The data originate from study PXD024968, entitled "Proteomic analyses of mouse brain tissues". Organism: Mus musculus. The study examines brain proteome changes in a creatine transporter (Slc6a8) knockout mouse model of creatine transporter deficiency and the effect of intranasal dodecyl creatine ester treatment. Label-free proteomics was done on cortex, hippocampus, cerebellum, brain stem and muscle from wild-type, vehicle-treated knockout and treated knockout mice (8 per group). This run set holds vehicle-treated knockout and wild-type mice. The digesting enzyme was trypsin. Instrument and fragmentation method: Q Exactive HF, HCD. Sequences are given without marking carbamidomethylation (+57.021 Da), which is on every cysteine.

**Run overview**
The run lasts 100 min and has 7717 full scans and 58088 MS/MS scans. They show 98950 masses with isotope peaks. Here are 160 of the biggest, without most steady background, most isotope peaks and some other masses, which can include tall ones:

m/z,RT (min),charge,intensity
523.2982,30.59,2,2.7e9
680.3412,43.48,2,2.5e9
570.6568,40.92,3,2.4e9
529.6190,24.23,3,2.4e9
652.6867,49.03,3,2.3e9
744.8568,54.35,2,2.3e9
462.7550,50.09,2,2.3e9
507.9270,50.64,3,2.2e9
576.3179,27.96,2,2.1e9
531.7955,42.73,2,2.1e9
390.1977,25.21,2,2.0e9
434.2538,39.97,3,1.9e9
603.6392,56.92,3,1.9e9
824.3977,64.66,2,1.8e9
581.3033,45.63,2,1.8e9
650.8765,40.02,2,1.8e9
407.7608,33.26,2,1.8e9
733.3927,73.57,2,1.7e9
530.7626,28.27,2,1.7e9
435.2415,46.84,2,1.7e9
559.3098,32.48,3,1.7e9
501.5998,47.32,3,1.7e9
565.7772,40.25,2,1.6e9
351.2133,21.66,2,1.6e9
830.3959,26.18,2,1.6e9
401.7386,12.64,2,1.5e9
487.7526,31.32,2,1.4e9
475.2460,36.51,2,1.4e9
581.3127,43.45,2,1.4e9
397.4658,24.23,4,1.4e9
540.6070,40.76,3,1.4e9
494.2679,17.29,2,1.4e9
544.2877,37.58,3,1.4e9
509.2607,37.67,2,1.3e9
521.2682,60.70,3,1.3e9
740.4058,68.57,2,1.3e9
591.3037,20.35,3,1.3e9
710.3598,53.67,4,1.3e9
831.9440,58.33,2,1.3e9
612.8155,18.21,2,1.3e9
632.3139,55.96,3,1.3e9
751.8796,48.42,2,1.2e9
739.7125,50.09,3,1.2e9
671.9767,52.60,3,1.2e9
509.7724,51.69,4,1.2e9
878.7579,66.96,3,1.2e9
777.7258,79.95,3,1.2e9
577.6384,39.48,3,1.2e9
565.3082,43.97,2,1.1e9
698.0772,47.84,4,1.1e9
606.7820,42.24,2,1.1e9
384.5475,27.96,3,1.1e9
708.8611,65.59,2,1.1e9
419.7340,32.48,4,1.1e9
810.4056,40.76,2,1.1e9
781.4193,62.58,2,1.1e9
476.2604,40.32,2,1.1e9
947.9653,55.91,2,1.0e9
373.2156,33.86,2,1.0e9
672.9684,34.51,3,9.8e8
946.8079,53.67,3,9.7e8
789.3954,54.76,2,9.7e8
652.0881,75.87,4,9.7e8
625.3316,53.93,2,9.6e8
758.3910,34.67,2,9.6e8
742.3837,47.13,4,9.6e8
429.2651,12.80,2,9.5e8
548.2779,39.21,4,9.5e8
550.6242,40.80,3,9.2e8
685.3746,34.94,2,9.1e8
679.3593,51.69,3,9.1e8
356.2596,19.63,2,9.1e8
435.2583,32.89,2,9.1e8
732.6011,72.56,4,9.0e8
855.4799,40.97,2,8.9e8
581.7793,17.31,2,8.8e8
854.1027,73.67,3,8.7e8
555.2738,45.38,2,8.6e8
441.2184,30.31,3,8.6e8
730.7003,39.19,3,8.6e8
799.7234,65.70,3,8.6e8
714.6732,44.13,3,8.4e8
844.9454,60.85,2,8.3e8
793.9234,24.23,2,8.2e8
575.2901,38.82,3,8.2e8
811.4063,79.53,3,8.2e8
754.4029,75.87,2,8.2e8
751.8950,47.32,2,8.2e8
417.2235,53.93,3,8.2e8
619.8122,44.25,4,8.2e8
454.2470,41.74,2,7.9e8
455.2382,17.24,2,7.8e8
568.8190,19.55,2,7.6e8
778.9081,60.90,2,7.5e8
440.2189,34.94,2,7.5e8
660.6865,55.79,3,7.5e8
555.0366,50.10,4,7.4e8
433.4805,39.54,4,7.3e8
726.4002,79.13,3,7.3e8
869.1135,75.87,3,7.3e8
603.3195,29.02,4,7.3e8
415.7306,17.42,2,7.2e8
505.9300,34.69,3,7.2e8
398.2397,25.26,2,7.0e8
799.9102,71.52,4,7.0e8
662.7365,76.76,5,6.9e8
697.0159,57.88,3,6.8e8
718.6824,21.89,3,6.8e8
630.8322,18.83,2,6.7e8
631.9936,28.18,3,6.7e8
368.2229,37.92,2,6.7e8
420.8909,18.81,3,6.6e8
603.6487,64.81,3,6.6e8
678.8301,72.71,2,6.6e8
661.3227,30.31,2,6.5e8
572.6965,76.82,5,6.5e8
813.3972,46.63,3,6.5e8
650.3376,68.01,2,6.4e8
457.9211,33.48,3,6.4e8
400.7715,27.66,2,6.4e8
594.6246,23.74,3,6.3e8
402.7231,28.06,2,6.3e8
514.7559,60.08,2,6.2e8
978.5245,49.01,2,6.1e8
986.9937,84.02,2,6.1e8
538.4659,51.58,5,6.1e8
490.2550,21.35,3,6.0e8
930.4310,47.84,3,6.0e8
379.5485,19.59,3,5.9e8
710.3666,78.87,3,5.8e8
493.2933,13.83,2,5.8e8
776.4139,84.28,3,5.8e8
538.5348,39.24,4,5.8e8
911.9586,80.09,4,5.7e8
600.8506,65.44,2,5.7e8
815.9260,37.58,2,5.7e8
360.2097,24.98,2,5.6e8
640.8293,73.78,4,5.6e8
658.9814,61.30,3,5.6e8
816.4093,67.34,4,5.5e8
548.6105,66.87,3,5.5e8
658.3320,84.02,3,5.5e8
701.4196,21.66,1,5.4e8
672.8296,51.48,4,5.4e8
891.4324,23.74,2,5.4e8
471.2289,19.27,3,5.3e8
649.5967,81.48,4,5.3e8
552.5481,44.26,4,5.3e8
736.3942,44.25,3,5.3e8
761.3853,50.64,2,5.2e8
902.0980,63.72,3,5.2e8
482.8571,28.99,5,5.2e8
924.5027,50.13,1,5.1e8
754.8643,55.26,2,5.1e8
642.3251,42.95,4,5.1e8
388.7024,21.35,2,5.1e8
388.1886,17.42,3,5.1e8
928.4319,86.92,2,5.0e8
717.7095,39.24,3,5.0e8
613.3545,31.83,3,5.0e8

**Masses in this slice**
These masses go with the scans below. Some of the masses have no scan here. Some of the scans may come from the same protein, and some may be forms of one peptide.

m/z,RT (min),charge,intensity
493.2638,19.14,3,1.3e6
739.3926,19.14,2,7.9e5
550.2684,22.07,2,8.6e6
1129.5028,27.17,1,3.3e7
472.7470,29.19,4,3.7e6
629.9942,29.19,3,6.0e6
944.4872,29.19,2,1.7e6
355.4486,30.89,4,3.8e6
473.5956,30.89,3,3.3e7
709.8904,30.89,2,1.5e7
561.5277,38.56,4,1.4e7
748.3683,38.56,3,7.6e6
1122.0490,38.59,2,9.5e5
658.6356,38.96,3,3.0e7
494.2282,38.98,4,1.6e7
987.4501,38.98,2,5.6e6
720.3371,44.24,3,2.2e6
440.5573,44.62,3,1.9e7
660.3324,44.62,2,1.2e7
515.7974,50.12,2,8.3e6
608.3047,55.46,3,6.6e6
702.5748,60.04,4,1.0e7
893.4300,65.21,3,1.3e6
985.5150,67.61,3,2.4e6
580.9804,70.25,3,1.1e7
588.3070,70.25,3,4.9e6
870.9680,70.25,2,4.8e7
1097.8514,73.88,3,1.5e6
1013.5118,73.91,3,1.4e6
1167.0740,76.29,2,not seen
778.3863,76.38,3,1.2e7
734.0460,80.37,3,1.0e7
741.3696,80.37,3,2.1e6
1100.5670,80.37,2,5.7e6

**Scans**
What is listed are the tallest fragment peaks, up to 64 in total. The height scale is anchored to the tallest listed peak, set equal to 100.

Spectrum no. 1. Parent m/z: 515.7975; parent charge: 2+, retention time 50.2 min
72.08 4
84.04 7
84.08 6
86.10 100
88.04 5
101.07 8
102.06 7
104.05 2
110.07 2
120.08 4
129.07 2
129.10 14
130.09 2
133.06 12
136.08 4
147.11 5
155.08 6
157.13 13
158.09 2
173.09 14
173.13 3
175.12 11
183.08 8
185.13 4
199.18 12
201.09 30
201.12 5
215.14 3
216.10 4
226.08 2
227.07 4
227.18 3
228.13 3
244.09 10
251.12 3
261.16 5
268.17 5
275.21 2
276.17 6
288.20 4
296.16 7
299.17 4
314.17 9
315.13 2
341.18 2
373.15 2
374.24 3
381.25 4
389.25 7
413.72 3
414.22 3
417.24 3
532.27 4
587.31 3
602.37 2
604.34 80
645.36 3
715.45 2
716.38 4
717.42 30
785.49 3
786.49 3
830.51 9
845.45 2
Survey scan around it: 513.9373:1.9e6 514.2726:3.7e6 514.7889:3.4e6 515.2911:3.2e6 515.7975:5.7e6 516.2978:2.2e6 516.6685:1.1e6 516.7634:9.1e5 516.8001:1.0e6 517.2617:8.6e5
Interpretation: EALISQLTR (confidence 0.99)
From: Myosin-7 (Myh7, Q91Z83) (or a close relative)
Matched peaks: y1 = 175.12, y2 = 276.17, y3 = 389.25, y5 = 604.34, y6 = 717.42, y7 = 830.51, b2 = 201.09, b3 = 314.17, y1-NH3 = 158.09, y5-NH3 = 587.31, b2-H2O = 183.08, b3-H2O = 296.16, a1 = 102.06, a2 = 173.09, int AL-CO = 157.13, int AL = 185.13, int LI-CO = 199.18, int LT = 215.14, int SQ = 216.10, int LI = 227.18, imm. E-H2O = 84.04, imm. L/I = 86.10, imm. Q = 101.07

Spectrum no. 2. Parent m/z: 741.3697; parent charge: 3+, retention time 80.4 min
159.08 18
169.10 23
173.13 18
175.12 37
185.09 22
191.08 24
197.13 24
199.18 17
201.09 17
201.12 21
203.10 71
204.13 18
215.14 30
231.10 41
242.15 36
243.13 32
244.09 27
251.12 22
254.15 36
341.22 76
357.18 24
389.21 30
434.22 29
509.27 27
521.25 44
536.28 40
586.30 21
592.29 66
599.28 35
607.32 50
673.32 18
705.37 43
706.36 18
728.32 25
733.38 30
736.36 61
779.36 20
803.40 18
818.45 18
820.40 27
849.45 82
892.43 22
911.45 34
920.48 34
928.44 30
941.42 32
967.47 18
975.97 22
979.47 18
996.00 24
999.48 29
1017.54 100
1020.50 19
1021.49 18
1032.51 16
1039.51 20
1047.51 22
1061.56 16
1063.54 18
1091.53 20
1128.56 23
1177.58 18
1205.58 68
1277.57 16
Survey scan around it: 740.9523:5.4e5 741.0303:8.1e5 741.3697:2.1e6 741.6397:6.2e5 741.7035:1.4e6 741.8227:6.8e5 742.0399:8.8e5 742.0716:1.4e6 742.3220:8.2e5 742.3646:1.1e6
Interpretation: GTLEDQIIQANPALEAFGNAK with a sodium ion in place of a proton (+21.982 Da) (unlocalised) (confidence 0.90)
From: Myosin-7 (Myh7, Q91Z83) (or a close relative)
Matched peaks: y4 = 389.21, y5 = 536.28, y6 = 607.32, y7 = 736.36, y8 = 849.45, y9 = 920.48, y10 = 1017.54, y10++ = 509.27, y17++ = 911.45, y18++ = 975.97, y19++ = 1032.51, b2 = 159.08, b7 = 779.36, b8 = 892.43, b9 = 1020.50, b10 = 1091.53, b11 = 1205.58, y2-NH3 = 201.12, y18-NH3++ = 967.47, b3-H2O = 254.15, a10 = 1063.54, a11 = 1177.58

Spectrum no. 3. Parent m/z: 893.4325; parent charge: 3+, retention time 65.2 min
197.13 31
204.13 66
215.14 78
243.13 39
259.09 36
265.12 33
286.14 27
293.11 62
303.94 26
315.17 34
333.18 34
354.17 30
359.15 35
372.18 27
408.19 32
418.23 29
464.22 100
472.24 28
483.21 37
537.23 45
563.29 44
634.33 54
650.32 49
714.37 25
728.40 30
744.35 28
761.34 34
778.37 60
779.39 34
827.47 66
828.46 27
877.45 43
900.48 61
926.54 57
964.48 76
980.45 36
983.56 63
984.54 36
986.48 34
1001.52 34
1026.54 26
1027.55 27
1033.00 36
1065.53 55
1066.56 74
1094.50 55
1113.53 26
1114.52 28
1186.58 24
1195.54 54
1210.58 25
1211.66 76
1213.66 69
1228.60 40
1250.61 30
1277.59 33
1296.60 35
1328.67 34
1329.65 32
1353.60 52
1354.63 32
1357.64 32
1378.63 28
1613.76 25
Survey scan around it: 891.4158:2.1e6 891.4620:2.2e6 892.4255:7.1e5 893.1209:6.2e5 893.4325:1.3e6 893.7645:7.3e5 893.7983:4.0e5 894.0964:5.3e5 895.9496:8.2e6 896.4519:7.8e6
Interpretation: ELEEISERLEEAGGATSVQIEM[+15.9949]NK (confidence 0.99)
From: Myosin-7 (Myh7, Q91Z83) (or a close relative)
Matched peaks: y3 = 408.19, y4 = 537.23, y5 = 650.32, y6 = 778.37, y7 = 877.45, y8 = 964.48, y9 = 1065.53, y12 = 1250.61, y19++ = 1033.00, b2 = 243.13, b3 = 372.18, b8 = 986.48, b10 = 1228.60, b11 = 1357.64, b15 = 1613.76, y6-NH3 = 761.34, y8-CH4SO = 900.48, b3-H2O = 354.17, b4-H2O = 483.21, b10-H2O = 1210.58, a2 = 215.14, a11 = 1329.65, int SVQ = 315.17

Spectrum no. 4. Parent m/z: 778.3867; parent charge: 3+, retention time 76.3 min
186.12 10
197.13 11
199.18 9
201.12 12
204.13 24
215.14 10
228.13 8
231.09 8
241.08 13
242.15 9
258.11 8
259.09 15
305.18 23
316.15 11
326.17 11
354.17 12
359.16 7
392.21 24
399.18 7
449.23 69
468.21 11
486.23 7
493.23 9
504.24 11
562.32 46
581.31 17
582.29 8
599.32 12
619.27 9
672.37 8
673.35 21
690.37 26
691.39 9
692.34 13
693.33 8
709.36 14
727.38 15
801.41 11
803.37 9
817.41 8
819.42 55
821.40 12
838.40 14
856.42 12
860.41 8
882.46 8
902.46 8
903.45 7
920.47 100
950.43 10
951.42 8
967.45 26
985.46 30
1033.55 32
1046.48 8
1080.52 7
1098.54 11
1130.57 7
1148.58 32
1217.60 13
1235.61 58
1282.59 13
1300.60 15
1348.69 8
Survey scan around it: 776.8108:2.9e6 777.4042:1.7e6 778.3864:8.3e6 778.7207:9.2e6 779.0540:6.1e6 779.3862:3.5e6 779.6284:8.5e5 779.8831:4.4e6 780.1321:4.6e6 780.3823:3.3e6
Interpretation: ENKNLQEEISDLTEQLGSTGK (confidence 0.99)
From: Myosin-7 (Myh7, Q91Z83)
Matched peaks: y2 = 204.13, y3 = 305.18, y4 = 392.21, y5 = 449.23, y6 = 562.32, y7 = 690.37, y8 = 819.42, y9 = 920.47, y10 = 1033.55, y11 = 1148.58, y12 = 1235.61, y13 = 1348.69, b4 = 486.23, b5 = 599.32, b6 = 727.38, b7 = 856.42, b8 = 985.46, b8++ = 493.23, b9 = 1098.54, b11 = 1300.60, y2-H2O = 186.12, y7-NH3 = 673.35, y8-H2O = 801.41, y9-H2O = 902.46, y9-NH3 = 903.45, y11-H2O = 1130.57, y12-H2O = 1217.60, b3-H2O = 354.17, b5-H2O = 581.31, b5-NH3 = 582.29, b6-H2O = 709.36, b7-H2O = 838.40, b8-H2O = 967.45, b9-H2O = 1080.52, b11-H2O = 1282.59, int LT-H2O = 197.13, int IS = 201.12, int LT = 215.14, int NL = 228.13, int EE-H2O = 241.08, int LQ = 242.15, int QE = 258.11, int EE = 259.09, int ISD = 316.15, int TEQ = 359.16

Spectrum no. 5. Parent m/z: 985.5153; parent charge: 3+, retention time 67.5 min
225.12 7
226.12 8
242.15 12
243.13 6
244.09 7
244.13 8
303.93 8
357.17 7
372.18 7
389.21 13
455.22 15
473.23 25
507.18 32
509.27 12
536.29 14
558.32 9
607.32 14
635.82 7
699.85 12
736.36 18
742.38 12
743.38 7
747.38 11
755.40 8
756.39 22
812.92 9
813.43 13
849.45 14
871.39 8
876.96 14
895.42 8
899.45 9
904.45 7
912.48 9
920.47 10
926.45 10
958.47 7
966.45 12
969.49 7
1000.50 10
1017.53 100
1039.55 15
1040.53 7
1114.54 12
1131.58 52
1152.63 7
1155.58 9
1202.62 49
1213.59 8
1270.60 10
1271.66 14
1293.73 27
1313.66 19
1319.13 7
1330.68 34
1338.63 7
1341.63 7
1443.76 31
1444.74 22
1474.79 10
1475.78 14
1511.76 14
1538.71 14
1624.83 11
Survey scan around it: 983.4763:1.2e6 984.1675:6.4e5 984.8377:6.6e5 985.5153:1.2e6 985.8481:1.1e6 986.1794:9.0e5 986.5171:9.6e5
Compared with scan 2, the neutral mass is about 732.44 Da heavier. Shared peaks include scan 2's y4, y5, y6, y7, y8, y9, y10 and y10++. Moved by the same mass: that scan's b7 to 1511.76 (b14 here).
Interpretation: KDQTPGKGTLEDQIIQANPALEAFGNAK (confidence 0.99)
From: Myosin-7 (Myh7, Q91Z83)
Matched peaks: y4 = 389.21, y5 = 536.29, y6 = 607.32, y7 = 736.36, y8 = 849.45, y9 = 920.47, y10 = 1017.53, y10++ = 509.27, y11 = 1131.58, y12 = 1202.62, y13 = 1330.68, y14 = 1443.76, b2 = 244.13, b3 = 372.18, b4 = 473.23, b7 = 755.40, b11 = 1155.58, b12 = 1270.60, b12++ = 635.82, b13++ = 699.85, b14 = 1511.76, b14++ = 756.39, b15 = 1624.83, b15++ = 812.92, b16++ = 876.96, b17++ = 912.48, b18++ = 969.49, y10-NH3 = 1000.50, y11-NH3 = 1114.54, y13-NH3 = 1313.66, b2-H2O = 226.12, b4-H2O = 455.22, b14-H2O++ = 747.38, int LE-H2O = 225.12, int QI = 242.15, int LE = 243.13, int DQ = 244.09, int DQI = 357.17, b15++ M+1 = 813.43

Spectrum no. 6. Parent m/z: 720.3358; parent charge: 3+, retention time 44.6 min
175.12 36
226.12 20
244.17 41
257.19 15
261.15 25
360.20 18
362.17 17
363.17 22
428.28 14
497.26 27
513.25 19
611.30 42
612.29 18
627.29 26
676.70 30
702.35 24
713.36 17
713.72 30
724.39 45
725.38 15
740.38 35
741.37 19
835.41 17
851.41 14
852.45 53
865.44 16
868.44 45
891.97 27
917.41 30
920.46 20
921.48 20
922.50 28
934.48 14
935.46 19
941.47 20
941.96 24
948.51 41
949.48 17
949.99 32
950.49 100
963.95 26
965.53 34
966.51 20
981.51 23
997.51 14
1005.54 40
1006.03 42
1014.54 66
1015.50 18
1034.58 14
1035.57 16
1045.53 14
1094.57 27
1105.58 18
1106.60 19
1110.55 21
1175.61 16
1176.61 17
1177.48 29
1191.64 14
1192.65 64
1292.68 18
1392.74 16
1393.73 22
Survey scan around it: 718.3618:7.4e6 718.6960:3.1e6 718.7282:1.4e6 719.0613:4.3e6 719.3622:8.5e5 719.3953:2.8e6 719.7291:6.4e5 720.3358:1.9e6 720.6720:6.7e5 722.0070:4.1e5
Interpretation: KM[+15.9949]EGDLNEMEIQLNHANR picked at isotope +1 (confidence 0.65); KMEGDLNEMEIQLNHSNR picked at isotope +1 (confidence 0.25)
The evidence is split between these peptides.
From: Myosin-4 (Myh4, Q5SX39) (or a close relative), if the peptide is right
Matched peaks, assuming the first: y1 = 175.12, y3 = 360.20, y4 = 497.26, y5 = 611.30, y6 = 724.39, y7 = 852.45, y8 = 965.53, y9 = 1094.57, y16++ = 941.96, y7-NH3 = 835.41, y8-NH3 = 948.51

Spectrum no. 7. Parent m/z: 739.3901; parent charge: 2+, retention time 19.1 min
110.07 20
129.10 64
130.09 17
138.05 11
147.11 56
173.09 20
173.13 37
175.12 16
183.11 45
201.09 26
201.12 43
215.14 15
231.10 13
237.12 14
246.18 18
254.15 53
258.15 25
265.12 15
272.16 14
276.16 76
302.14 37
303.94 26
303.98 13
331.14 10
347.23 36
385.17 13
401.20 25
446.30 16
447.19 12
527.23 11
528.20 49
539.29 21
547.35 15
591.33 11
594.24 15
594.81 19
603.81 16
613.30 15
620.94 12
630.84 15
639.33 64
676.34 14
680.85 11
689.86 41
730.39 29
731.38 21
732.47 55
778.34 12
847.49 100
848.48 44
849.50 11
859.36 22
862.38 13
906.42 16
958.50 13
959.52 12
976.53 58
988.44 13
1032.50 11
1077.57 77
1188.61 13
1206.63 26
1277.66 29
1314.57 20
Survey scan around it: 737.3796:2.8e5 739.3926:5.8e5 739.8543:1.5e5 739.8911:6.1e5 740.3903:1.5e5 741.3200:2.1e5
Interpretation: VTAETEN[+0.9840]GKTVTVK (confidence 0.99)
From: Myosin-7 (Myh7, Q91Z83)
Matched peaks: y1 = 147.11, y2 = 246.18, y3 = 347.23, y4 = 446.30, y5 = 547.35, y7 = 732.47, y8 = 847.49, y9 = 976.53, y10 = 1077.57, y10++ = 539.29, y11 = 1206.63, y11++ = 603.81, y12 = 1277.66, y12++ = 639.33, y13++ = 689.86, b2 = 201.12, b3 = 272.16, b4 = 401.20, b10 = 1032.50, y1-H2O = 129.10, y1-NH3 = 130.09, y11-H2O = 1188.61, y11-H2O++ = 594.81, y13-H2O++ = 680.85, b2-H2O = 183.11, b3-H2O = 254.15, a2 = 173.13, p-H2O++ = 730.39, int TA = 173.09, int AE = 201.09, int ET = 231.10, int TAE = 302.14

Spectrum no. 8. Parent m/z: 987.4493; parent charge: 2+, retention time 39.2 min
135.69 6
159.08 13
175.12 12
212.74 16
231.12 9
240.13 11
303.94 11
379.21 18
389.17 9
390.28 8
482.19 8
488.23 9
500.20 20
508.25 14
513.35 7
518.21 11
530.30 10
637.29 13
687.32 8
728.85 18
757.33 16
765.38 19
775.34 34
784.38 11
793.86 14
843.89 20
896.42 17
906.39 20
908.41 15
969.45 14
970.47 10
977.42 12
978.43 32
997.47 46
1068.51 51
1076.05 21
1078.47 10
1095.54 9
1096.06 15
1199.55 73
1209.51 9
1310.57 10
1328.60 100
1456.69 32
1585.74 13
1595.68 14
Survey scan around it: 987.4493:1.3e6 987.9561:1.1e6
Interpretation: SAETEKEMATMKEEFGR (confidence 0.99)
From: Myosin-7 (Myh7, Q91Z83)
Matched peaks: y1 = 175.12, y3 = 379.21, y4 = 508.25, y5 = 637.29, y6 = 765.38, y7 = 896.42, y8 = 997.47, y9 = 1068.51, y10 = 1199.55, y11 = 1328.60, y12 = 1456.69, y12++ = 728.85, y13 = 1585.74, y14++ = 843.89, y15++ = 908.41, b2 = 159.08, b4 = 389.17, b5 = 518.21, b7 = 775.34, b8 = 906.39, b9 = 977.42, b10 = 1078.47, b11 = 1209.51, b14 = 1595.68, y11-H2O = 1310.57, b5-H2O = 500.20, b7-H2O = 757.33, p-H2O++ = 978.43, int ETEK = 488.23

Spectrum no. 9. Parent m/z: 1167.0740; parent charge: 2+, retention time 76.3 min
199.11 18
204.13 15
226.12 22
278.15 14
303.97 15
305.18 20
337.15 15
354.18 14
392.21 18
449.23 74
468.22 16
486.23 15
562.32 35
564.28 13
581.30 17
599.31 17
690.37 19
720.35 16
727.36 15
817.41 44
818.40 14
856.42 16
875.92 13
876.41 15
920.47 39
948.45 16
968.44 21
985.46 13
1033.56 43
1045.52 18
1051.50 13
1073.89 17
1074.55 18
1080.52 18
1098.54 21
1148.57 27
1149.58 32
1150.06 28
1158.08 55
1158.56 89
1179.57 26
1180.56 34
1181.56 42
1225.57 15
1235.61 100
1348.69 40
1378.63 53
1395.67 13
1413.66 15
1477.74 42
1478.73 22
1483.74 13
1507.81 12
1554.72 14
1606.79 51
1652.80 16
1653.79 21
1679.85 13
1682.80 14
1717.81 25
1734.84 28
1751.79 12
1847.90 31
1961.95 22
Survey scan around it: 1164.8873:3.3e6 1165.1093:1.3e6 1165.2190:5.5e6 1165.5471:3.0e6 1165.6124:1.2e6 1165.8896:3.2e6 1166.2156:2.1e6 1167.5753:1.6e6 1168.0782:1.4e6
The same neutral mass as scan 4, in a different charge state and at about the same time. The peaks in common include scan 4's y5, y6, y7, y9, y10, y11, y12 and y13.
Interpretation: ENKNLQEEISDLTEQLGSTGK (confidence 0.99)
From: Myosin-7 (Myh7, Q91Z83)
Matched peaks: y2 = 204.13, y3 = 305.18, y4 = 392.21, y5 = 449.23, y6 = 562.32, y7 = 690.37, y9 = 920.47, y10 = 1033.56, y11 = 1148.57, y12 = 1235.61, y13 = 1348.69, y14 = 1477.74, y15 = 1606.79, y16 = 1734.84, y17 = 1847.90, y18 = 1961.95, y19++ = 1045.52, b4 = 486.23, b5 = 599.31, b6 = 727.36, b7 = 856.42, b8 = 985.46, b9 = 1098.54, b12 = 1413.66, y16-NH3 = 1717.81, b3-H2O = 354.18, b4-H2O = 468.22, b5-H2O = 581.30, b8-NH3 = 968.44, b9-H2O = 1080.52, b12-H2O = 1395.67, p-H2O++ = 1158.08, p-NH3++ = 1158.56, y11 M+1 = 1149.58
Likely also present: AEPTPSPQFPFADMPPPDTYK (2+), giving y6 = 720.35, y7 = 817.41, y8 = 948.45, y12 = 1378.63

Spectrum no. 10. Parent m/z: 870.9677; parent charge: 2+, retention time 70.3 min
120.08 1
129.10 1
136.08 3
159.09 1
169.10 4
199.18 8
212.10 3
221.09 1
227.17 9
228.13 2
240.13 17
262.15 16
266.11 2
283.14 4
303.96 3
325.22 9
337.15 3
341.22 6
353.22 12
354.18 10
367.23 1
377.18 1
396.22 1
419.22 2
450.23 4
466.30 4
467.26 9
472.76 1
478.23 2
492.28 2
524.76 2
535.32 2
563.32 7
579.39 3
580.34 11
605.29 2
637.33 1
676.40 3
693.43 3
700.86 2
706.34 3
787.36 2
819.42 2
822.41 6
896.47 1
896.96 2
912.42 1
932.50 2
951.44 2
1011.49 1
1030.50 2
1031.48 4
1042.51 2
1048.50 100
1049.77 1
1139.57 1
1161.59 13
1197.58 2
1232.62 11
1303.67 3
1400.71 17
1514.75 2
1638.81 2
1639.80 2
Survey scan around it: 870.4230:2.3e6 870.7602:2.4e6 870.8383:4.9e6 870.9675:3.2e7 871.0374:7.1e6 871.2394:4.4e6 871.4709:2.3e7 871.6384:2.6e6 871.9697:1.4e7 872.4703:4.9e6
Interpretation: ILNPAAIPEGQFIDSR (confidence 0.99)
From: Myosin-7 (Myh7, Q91Z83) (or a close relative)
Matched peaks: y2 = 262.15, y3 = 377.18, y5 = 637.33, y7 = 822.41, y8 = 951.44, y9 = 1048.50, y9++ = 524.76, y10 = 1161.59, y11 = 1232.62, y12 = 1303.67, y13 = 1400.71, y13++ = 700.86, y14 = 1514.75, b2 = 227.17, b3 = 341.22, b6 = 580.34, b7 = 693.43, y9-H2O = 1030.50, y9-NH3 = 1031.48, b5-NH3 = 492.28, b6-NH3 = 563.32, b7-NH3 = 676.40, a2 = 199.18, int PA = 169.10, int NP = 212.10, int LN = 228.13, int PAA = 240.13, int NPA = 283.14, int PAAI = 353.22, int NPAA = 354.18, int LNPA = 396.22, imm. F = 120.08

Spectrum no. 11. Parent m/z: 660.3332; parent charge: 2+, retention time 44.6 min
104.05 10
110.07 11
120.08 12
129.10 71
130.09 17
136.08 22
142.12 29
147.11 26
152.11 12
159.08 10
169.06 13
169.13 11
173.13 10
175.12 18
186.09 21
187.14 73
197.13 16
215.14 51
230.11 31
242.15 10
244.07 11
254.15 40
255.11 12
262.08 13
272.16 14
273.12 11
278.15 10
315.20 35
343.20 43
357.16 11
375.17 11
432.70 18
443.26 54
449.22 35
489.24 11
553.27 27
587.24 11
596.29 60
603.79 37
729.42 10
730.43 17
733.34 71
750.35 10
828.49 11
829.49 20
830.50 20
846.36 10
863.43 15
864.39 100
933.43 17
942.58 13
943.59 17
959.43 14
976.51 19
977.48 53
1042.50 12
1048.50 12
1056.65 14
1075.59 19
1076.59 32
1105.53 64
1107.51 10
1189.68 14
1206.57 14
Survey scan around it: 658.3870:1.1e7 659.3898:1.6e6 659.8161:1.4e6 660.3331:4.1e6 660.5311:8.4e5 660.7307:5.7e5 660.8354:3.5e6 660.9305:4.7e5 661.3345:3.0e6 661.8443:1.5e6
Interpretation: LTGAIMHFGNMK (confidence 0.99)
From: Myosin-7 (Myh7, Q91Z83)
Matched peaks: y1 = 147.11, y2 = 278.15, y4 = 449.22, y5 = 596.29, y6 = 733.34, y7 = 864.39, y7++ = 432.70, y8++ = 489.24, y9 = 1048.50, y10 = 1105.53, y10++ = 553.27, y11 = 1206.57, y11++ = 603.79, b2 = 215.14, b3 = 272.16, b4 = 343.20, y1-H2O = 129.10, y1-NH3 = 130.09, y3-NH3 = 375.17, b2-H2O = 197.13, b3-H2O = 254.15, a2 = 187.14, a4 = 315.20, int TG = 159.08, int TGA = 230.11, int GAI = 242.15, imm. M = 104.05, imm. H = 110.07, imm. F = 120.08

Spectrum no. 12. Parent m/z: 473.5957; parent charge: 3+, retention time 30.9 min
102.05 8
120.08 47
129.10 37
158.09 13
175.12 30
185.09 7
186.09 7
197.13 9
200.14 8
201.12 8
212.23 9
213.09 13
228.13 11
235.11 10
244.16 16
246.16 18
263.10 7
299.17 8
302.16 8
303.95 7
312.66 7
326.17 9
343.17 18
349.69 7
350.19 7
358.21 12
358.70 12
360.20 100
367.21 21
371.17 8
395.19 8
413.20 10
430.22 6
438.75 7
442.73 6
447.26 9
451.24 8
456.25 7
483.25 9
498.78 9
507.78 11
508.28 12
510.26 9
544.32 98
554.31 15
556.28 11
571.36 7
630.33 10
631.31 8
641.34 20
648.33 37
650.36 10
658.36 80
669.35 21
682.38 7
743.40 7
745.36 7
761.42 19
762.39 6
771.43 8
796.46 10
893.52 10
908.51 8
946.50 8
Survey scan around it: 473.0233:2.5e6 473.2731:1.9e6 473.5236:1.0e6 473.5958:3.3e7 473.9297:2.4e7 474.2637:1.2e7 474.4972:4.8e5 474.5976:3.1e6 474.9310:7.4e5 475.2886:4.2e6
Interpretation: KKDFELNALNAR (confidence 0.99)
From: Myosin-7 (Myh7, Q91Z83)
Matched peaks: y1 = 175.12, y2 = 246.16, y3 = 360.20, y5 = 544.32, y6 = 658.36, b2++ = 129.10, b5 = 648.33, b6 = 761.42, b8 = 946.50, y1-NH3 = 158.09, y3-NH3 = 343.17, y4-NH3 = 456.25, y6-NH3 = 641.34, b5-H2O = 630.33, b5-NH3 = 631.31, b6-H2O = 743.40, int NA = 186.09, int LN-CO = 200.14, int LN = 228.13, int DF-CO = 235.11, int DF = 263.10, int LNA = 299.17, imm. E = 102.05, imm. F = 120.08

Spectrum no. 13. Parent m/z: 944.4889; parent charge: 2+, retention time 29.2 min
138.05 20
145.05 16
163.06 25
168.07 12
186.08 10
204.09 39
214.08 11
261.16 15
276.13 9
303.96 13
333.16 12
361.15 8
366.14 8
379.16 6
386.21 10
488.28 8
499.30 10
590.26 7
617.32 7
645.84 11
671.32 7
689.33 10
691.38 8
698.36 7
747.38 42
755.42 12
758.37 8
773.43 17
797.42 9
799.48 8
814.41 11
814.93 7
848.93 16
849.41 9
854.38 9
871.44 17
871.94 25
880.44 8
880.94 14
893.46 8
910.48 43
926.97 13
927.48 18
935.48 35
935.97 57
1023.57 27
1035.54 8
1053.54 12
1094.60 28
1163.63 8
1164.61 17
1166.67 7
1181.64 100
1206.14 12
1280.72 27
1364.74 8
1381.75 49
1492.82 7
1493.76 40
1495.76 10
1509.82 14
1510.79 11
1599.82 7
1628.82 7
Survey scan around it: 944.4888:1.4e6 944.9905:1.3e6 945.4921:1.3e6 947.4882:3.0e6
Interpretation: GSSFQTVSALHRENLNK (confidence 0.99)
From: Myosin-7 (Myh7, Q91Z83) (or a close relative)
Matched peaks: y2 = 261.16, y4 = 488.28, y5 = 617.32, y6 = 773.43, y7 = 910.48, y8 = 1023.57, y9 = 1094.60, y10 = 1181.64, y11 = 1280.72, y12 = 1381.75, y12++ = 691.38, y13 = 1509.82, y13++ = 755.42, b4 = 379.16, b15++ = 814.41, b16++ = 871.44, y7-NH3 = 893.46, y10-H2O = 1163.63, y10-NH3 = 1164.61, y12-NH3 = 1364.74, b3-H2O = 214.08, b4-H2O = 361.15, b6-H2O = 590.26, b7-H2O = 689.33, p-H2O++ = 935.48, p-NH3++ = 935.97, int FQ = 276.13, b16++ M+1 = 871.94

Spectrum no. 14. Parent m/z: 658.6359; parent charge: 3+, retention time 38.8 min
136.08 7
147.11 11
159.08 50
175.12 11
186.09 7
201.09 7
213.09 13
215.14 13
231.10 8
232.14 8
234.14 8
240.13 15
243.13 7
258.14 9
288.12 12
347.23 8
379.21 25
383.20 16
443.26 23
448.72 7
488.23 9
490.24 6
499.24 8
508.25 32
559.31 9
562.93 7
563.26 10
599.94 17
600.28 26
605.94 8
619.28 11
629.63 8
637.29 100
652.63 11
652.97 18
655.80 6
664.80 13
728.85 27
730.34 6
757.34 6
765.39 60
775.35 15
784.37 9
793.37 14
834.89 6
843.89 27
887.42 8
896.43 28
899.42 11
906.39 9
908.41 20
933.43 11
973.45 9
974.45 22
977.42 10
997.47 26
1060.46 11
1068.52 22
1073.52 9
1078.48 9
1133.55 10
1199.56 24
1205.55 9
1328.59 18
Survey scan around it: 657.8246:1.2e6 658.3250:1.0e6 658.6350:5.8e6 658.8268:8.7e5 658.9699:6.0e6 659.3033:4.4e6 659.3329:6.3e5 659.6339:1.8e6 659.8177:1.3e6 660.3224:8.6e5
Same neutral mass as scan 8, in a different charge state and at about the same time. Recurring here: that scan's y7, y8, y9, y10, y11, y12++, y14++ and y15++.
Interpretation: SAETEKEMATMKEEFGR (confidence 0.99)
From: Myosin-7 (Myh7, Q91Z83)
Matched peaks: y1 = 175.12, y2 = 232.14, y3 = 379.21, y4 = 508.25, y5 = 637.29, y6 = 765.39, y6++ = 383.20, y7 = 896.43, y7++ = 448.72, y8 = 997.47, y8++ = 499.24, y9 = 1068.52, y10 = 1199.56, y10++ = 600.28, y11 = 1328.59, y11++ = 664.80, y12++ = 728.85, y13++ = 793.37, y14++ = 843.89, y14+++ = 562.93, y15++ = 908.41, y15+++ = 605.94, y16+++ = 629.63, b2 = 159.08, b3 = 288.12, b7 = 775.35, b8 = 906.39, b9 = 977.42, b10 = 1078.48, y4-H2O = 490.24, y5-H2O = 619.28, y11-H2O++ = 655.80, y13-H2O++ = 784.37, y14-H2O++ = 834.89, y15-H2O++ = 899.42, b7-H2O = 757.34, b10-H2O = 1060.46, p-H2O+++ = 652.63, p-NH3+++ = 652.97, int AE = 201.09, int ET-H2O = 213.09, int ET = 231.10, int EK-H2O = 240.13, int EK = 258.14, int ETEK = 488.23, y14+++ M+1 = 563.26

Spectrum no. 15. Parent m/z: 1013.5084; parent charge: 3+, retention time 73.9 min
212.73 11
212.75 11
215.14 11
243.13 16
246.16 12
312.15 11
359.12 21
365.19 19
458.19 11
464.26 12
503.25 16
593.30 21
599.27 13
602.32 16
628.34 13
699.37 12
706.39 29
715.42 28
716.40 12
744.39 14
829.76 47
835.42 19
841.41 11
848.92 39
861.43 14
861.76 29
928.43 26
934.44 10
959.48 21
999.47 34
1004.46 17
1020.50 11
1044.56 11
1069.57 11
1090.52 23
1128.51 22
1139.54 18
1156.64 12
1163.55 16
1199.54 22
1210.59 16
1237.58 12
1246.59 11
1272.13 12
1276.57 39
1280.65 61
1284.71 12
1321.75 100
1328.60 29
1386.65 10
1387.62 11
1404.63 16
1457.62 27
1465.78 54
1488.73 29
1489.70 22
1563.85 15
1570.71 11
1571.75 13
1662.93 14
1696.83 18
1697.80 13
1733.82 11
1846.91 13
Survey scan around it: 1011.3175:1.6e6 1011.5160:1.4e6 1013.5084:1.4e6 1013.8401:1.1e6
Interpretation: KQLEAEKLELQSALEEAEASLEHEEGK (confidence 0.90)
From: Myosin-7 (Myh7, Q91Z83)
Matched peaks: y5 = 599.27, y7 = 841.41, y8 = 928.43, y9 = 999.47, y10 = 1128.51, y11 = 1199.54, y12 = 1328.60, y13 = 1457.62, y14 = 1570.71, b6 = 699.37, b9 = 1069.57, b14-H2O = 1563.85, b23-NH3++ = 1280.65

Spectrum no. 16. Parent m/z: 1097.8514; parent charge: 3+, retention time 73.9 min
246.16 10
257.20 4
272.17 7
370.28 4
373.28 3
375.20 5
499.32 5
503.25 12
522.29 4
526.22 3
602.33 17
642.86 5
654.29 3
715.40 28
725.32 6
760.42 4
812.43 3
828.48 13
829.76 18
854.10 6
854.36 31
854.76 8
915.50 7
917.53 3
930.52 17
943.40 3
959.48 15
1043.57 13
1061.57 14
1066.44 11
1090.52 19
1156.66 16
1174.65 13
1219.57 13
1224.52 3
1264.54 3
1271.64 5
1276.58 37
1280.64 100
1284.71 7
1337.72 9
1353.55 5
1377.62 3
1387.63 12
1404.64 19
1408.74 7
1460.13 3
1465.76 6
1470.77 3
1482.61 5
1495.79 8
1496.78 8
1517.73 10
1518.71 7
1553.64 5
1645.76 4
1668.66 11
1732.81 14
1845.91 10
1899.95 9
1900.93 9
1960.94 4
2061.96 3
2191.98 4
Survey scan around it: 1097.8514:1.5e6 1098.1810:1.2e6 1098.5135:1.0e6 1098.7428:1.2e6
Interpretation: [-17.0265]-QREEQAEPDGTEEADKSAYLMGLNSADLLK (confidence 0.99)
From: Myosin-7 (Myh7, Q91Z83)
Matched peaks: y3 = 373.28, y7 = 760.42, y9 = 930.52, y10 = 1061.57, y11 = 1174.65, y12 = 1337.72, y13 = 1408.74, y14 = 1495.79, y15++ = 812.43, y23++ = 1219.57, b4 = 526.22, b5 = 654.29, b6 = 725.32, b7 = 854.36, b9 = 1066.44, b11 = 1224.52, b12 = 1353.55, b13 = 1482.61, b14 = 1553.64, b15 = 1668.66, b27++ = 1460.13, y10-H2O = 1043.57, y10-H2O++ = 522.29, y11-H2O = 1156.66

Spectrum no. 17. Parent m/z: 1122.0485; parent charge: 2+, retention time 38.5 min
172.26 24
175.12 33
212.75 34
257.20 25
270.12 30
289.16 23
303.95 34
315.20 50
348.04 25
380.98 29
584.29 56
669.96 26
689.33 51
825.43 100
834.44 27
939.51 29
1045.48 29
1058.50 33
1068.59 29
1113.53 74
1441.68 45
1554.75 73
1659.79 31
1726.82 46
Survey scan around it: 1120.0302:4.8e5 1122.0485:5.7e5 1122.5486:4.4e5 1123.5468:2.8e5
Interpretation: KKMEGDLNEMEIQLSHANR (confidence 0.99)
From: Myosin-7 (Myh7, Q91Z83)
Matched peaks: y1 = 175.12, y2 = 289.16, y5 = 584.29, y7 = 825.43, y12 = 1441.68, y13 = 1554.75, y15 = 1726.82, b2 = 257.20, b6 = 689.33, b9 = 1045.48, b14 = 1659.79, p-NH3++ = 1113.53

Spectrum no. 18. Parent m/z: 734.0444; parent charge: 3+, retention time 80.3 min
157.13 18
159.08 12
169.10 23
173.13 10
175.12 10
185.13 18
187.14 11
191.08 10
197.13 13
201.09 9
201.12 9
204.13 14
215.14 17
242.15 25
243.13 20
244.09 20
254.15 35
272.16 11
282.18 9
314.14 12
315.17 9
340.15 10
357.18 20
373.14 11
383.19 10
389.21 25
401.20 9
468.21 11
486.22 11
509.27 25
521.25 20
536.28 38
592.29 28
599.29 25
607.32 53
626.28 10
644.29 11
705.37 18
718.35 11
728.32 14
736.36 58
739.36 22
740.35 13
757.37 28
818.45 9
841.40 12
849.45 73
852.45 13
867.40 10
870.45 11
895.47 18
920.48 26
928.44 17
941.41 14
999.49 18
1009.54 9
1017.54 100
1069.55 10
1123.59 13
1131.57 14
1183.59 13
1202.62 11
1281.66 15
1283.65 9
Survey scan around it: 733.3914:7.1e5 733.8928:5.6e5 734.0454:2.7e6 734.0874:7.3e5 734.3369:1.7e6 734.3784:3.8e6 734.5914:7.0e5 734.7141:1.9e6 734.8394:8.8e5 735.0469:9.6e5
Compared with scan 2, this peptide measures about 21.98 Da lighter. Recurring here: that scan's y4, y5, y6, y7, y8, y9, y10 and y10++. Moved by the same mass: scan 2's b7 to 757.37, b8 to 870.45, b10 to 1069.55, b11 to 1183.59.
Interpretation: GTLEDQIIQANPALEAFGNAK (confidence 0.99)
From: Myosin-7 (Myh7, Q91Z83) (or a close relative)
Matched peaks: y4 = 389.21, y5 = 536.28, y6 = 607.32, y7 = 736.36, y8 = 849.45, y9 = 920.48, y10 = 1017.54, y10++ = 509.27, y11 = 1131.57, y12 = 1202.62, b2 = 159.08, b3 = 272.16, b4 = 401.20, b6 = 644.29, b7 = 757.37, b8 = 870.45, b10 = 1069.55, b11 = 1183.59, y2-NH3 = 201.12, y3-NH3 = 315.17, y7-H2O = 718.35, b3-H2O = 254.15, b4-H2O = 383.19, b6-H2O = 626.28, b7-H2O = 739.36, b7-NH3 = 740.35, b8-H2O = 852.45, int AL-CO = 157.13, int PA = 169.10, int AL = 185.13, int TL-CO = 187.14, int TL-H2O = 197.13, int EA = 201.09, int TL = 215.14, int QI = 242.15, int LE = 243.13, int DQ = 244.09, int PAL = 282.18, int DQI = 357.18, int EDQ = 373.14, int LEDQ = 486.22

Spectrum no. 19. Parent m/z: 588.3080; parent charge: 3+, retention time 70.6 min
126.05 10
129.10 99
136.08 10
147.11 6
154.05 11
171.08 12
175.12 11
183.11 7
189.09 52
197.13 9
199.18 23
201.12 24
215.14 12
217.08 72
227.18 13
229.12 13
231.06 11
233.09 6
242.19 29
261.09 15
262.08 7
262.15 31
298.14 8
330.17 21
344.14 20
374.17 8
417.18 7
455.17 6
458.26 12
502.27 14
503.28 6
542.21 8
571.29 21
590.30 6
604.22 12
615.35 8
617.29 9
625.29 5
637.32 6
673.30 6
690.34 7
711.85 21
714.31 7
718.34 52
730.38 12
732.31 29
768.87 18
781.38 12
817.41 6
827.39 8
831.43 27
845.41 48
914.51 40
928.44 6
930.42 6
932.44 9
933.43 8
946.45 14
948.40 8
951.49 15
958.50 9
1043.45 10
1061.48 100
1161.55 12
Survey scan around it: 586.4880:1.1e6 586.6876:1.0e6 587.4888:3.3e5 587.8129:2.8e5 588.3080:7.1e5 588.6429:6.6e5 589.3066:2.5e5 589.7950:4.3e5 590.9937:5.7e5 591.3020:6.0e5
Interpretation: ILNPAAIPEGQFIDSR and a sodium ion in place of a proton (+21.982 Da), position not fixed by the fragments (confidence 0.40); none of these (confidence 0.60)
From: Myosin-7 (Myh7, Q91Z83) (or a close relative), if the peptide is right
Matched peaks: y1 = 175.12, y2 = 262.15, y13++ = 711.85, y14++ = 768.87, b2 = 227.18, a2 = 199.18

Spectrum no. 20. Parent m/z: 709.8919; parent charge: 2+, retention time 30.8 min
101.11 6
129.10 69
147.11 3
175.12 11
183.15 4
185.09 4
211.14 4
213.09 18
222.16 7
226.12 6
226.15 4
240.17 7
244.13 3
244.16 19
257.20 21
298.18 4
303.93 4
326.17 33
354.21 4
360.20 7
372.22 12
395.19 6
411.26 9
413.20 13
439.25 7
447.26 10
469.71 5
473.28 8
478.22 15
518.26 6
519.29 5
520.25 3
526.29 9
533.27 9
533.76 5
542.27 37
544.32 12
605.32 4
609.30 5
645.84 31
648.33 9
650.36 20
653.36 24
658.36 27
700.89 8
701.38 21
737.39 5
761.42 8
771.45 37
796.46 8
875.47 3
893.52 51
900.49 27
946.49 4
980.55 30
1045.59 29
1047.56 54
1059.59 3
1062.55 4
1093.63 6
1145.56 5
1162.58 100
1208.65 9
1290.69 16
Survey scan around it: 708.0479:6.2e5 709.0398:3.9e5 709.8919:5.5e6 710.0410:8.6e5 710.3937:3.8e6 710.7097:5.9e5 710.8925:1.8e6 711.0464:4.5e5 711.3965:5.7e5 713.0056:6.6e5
Same neutral mass as scan 12, in a different charge state and at about the same time. The peaks in common include scan 12's b5, b6, b8, y1, y3, y5 and y6.
Interpretation: KKDFELNALNAR (confidence 0.99)
From: Myosin-7 (Myh7, Q91Z83)
Matched peaks: y1 = 175.12, y3 = 360.20, y4 = 473.28, y5 = 544.32, y6 = 658.36, y7 = 771.45, y8 = 900.49, y9 = 1047.56, y10 = 1162.58, y11 = 1290.69, y11++ = 645.84, b2 = 257.20, b3 = 372.22, b4 = 519.29, b5 = 648.33, b6 = 761.42, b7 = 875.47, b8 = 946.49, b9 = 1059.59, y10-NH3 = 1145.56, b2-NH3 = 240.17, b3-H2O = 354.21, a1 = 101.11, p-H2O++ = 700.89, p-NH3++ = 701.38, int KD = 244.13

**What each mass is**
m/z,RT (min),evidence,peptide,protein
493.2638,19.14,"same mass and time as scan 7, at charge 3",VTAETEN[+0.9840]GKTVTVK,Myh7
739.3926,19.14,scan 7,VTAETEN[+0.9840]GKTVTVK,Myh7
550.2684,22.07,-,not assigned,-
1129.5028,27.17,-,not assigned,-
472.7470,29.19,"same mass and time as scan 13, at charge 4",GSSFQTVSALHRENLNK,Myh7 (or a close relative)
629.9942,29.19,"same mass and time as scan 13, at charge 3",GSSFQTVSALHRENLNK,Myh7 (or a close relative)
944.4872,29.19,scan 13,GSSFQTVSALHRENLNK,Myh7 (or a close relative)
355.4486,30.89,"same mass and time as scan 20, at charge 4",KKDFELNALNAR,Myh7
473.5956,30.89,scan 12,KKDFELNALNAR,Myh7
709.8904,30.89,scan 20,KKDFELNALNAR,Myh7
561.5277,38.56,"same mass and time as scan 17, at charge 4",KKMEGDLNEMEIQLSHANR,Myh7
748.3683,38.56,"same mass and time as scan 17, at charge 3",KKMEGDLNEMEIQLSHANR,Myh7
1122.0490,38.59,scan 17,KKMEGDLNEMEIQLSHANR,Myh7
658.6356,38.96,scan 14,SAETEKEMATMKEEFGR,Myh7
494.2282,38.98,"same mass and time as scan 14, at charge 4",SAETEKEMATMKEEFGR,Myh7
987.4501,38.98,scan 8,SAETEKEMATMKEEFGR,Myh7
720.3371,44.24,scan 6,KM[+15.9949]EGDLNEMEIQLNHANR picked at isotope +1 (uncertain),"Myh4 (or a close relative), if the peptide is right"
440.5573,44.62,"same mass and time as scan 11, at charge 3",LTGAIMHFGNMK,Myh7
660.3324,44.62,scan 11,LTGAIMHFGNMK,Myh7
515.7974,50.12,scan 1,EALISQLTR,Myh7 (or a close relative)
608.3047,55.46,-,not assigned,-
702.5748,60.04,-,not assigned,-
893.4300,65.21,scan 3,ELEEISERLEEAGGATSVQIEM[+15.9949]NK,Myh7 (or a close relative)
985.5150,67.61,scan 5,KDQTPGKGTLEDQIIQANPALEAFGNAK,Myh7
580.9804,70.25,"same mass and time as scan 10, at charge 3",ILNPAAIPEGQFIDSR,Myh7 (or a close relative)
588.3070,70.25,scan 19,ILNPAAIPEGQFIDSR with a sodium ion in place of a proton (+21.982 Da); the site is not settled (only a guess),"Myh7 (or a close relative), if the peptide is right"
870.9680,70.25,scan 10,ILNPAAIPEGQFIDSR,Myh7 (or a close relative)
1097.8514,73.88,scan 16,[-17.0265]-QREEQAEPDGTEEADKSAYLMGLNSADLLK,Myh7
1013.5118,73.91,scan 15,KQLEAEKLELQSALEEAEASLEHEEGK,Myh7
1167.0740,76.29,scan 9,ENKNLQEEISDLTEQLGSTGK,Myh7
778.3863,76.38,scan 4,ENKNLQEEISDLTEQLGSTGK,Myh7
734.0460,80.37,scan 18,GTLEDQIIQANPALEAFGNAK,Myh7 (or a close relative)
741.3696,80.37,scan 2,"GTLEDQIIQANPALEAFGNAK, carrying a sodium ion in place of a proton (+21.982 Da) at an undetermined site",Myh7 (or a close relative)
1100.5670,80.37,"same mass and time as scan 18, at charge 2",GTLEDQIIQANPALEAFGNAK,Myh7 (or a close relative)

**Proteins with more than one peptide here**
- Scans 1, 2, 3, 4, 5, 7, 8, 9, 10, 11, 12, 13, 14, 15, 16, 17, 18 and 20: 14 peptides of Myosin-7 (Myh7, Q91Z83). These scans cover residues 59-72, 207-234, 352-363, 368-397, 641-657, 724-739, 842-858, 1082-1093, 1142-1165, 1295-1303, 1501-1521, 1531-1557 and 1616-1634 of its 1935 residues. 5 of the peptides could also come from a close relative. Scan 19 may belong here too.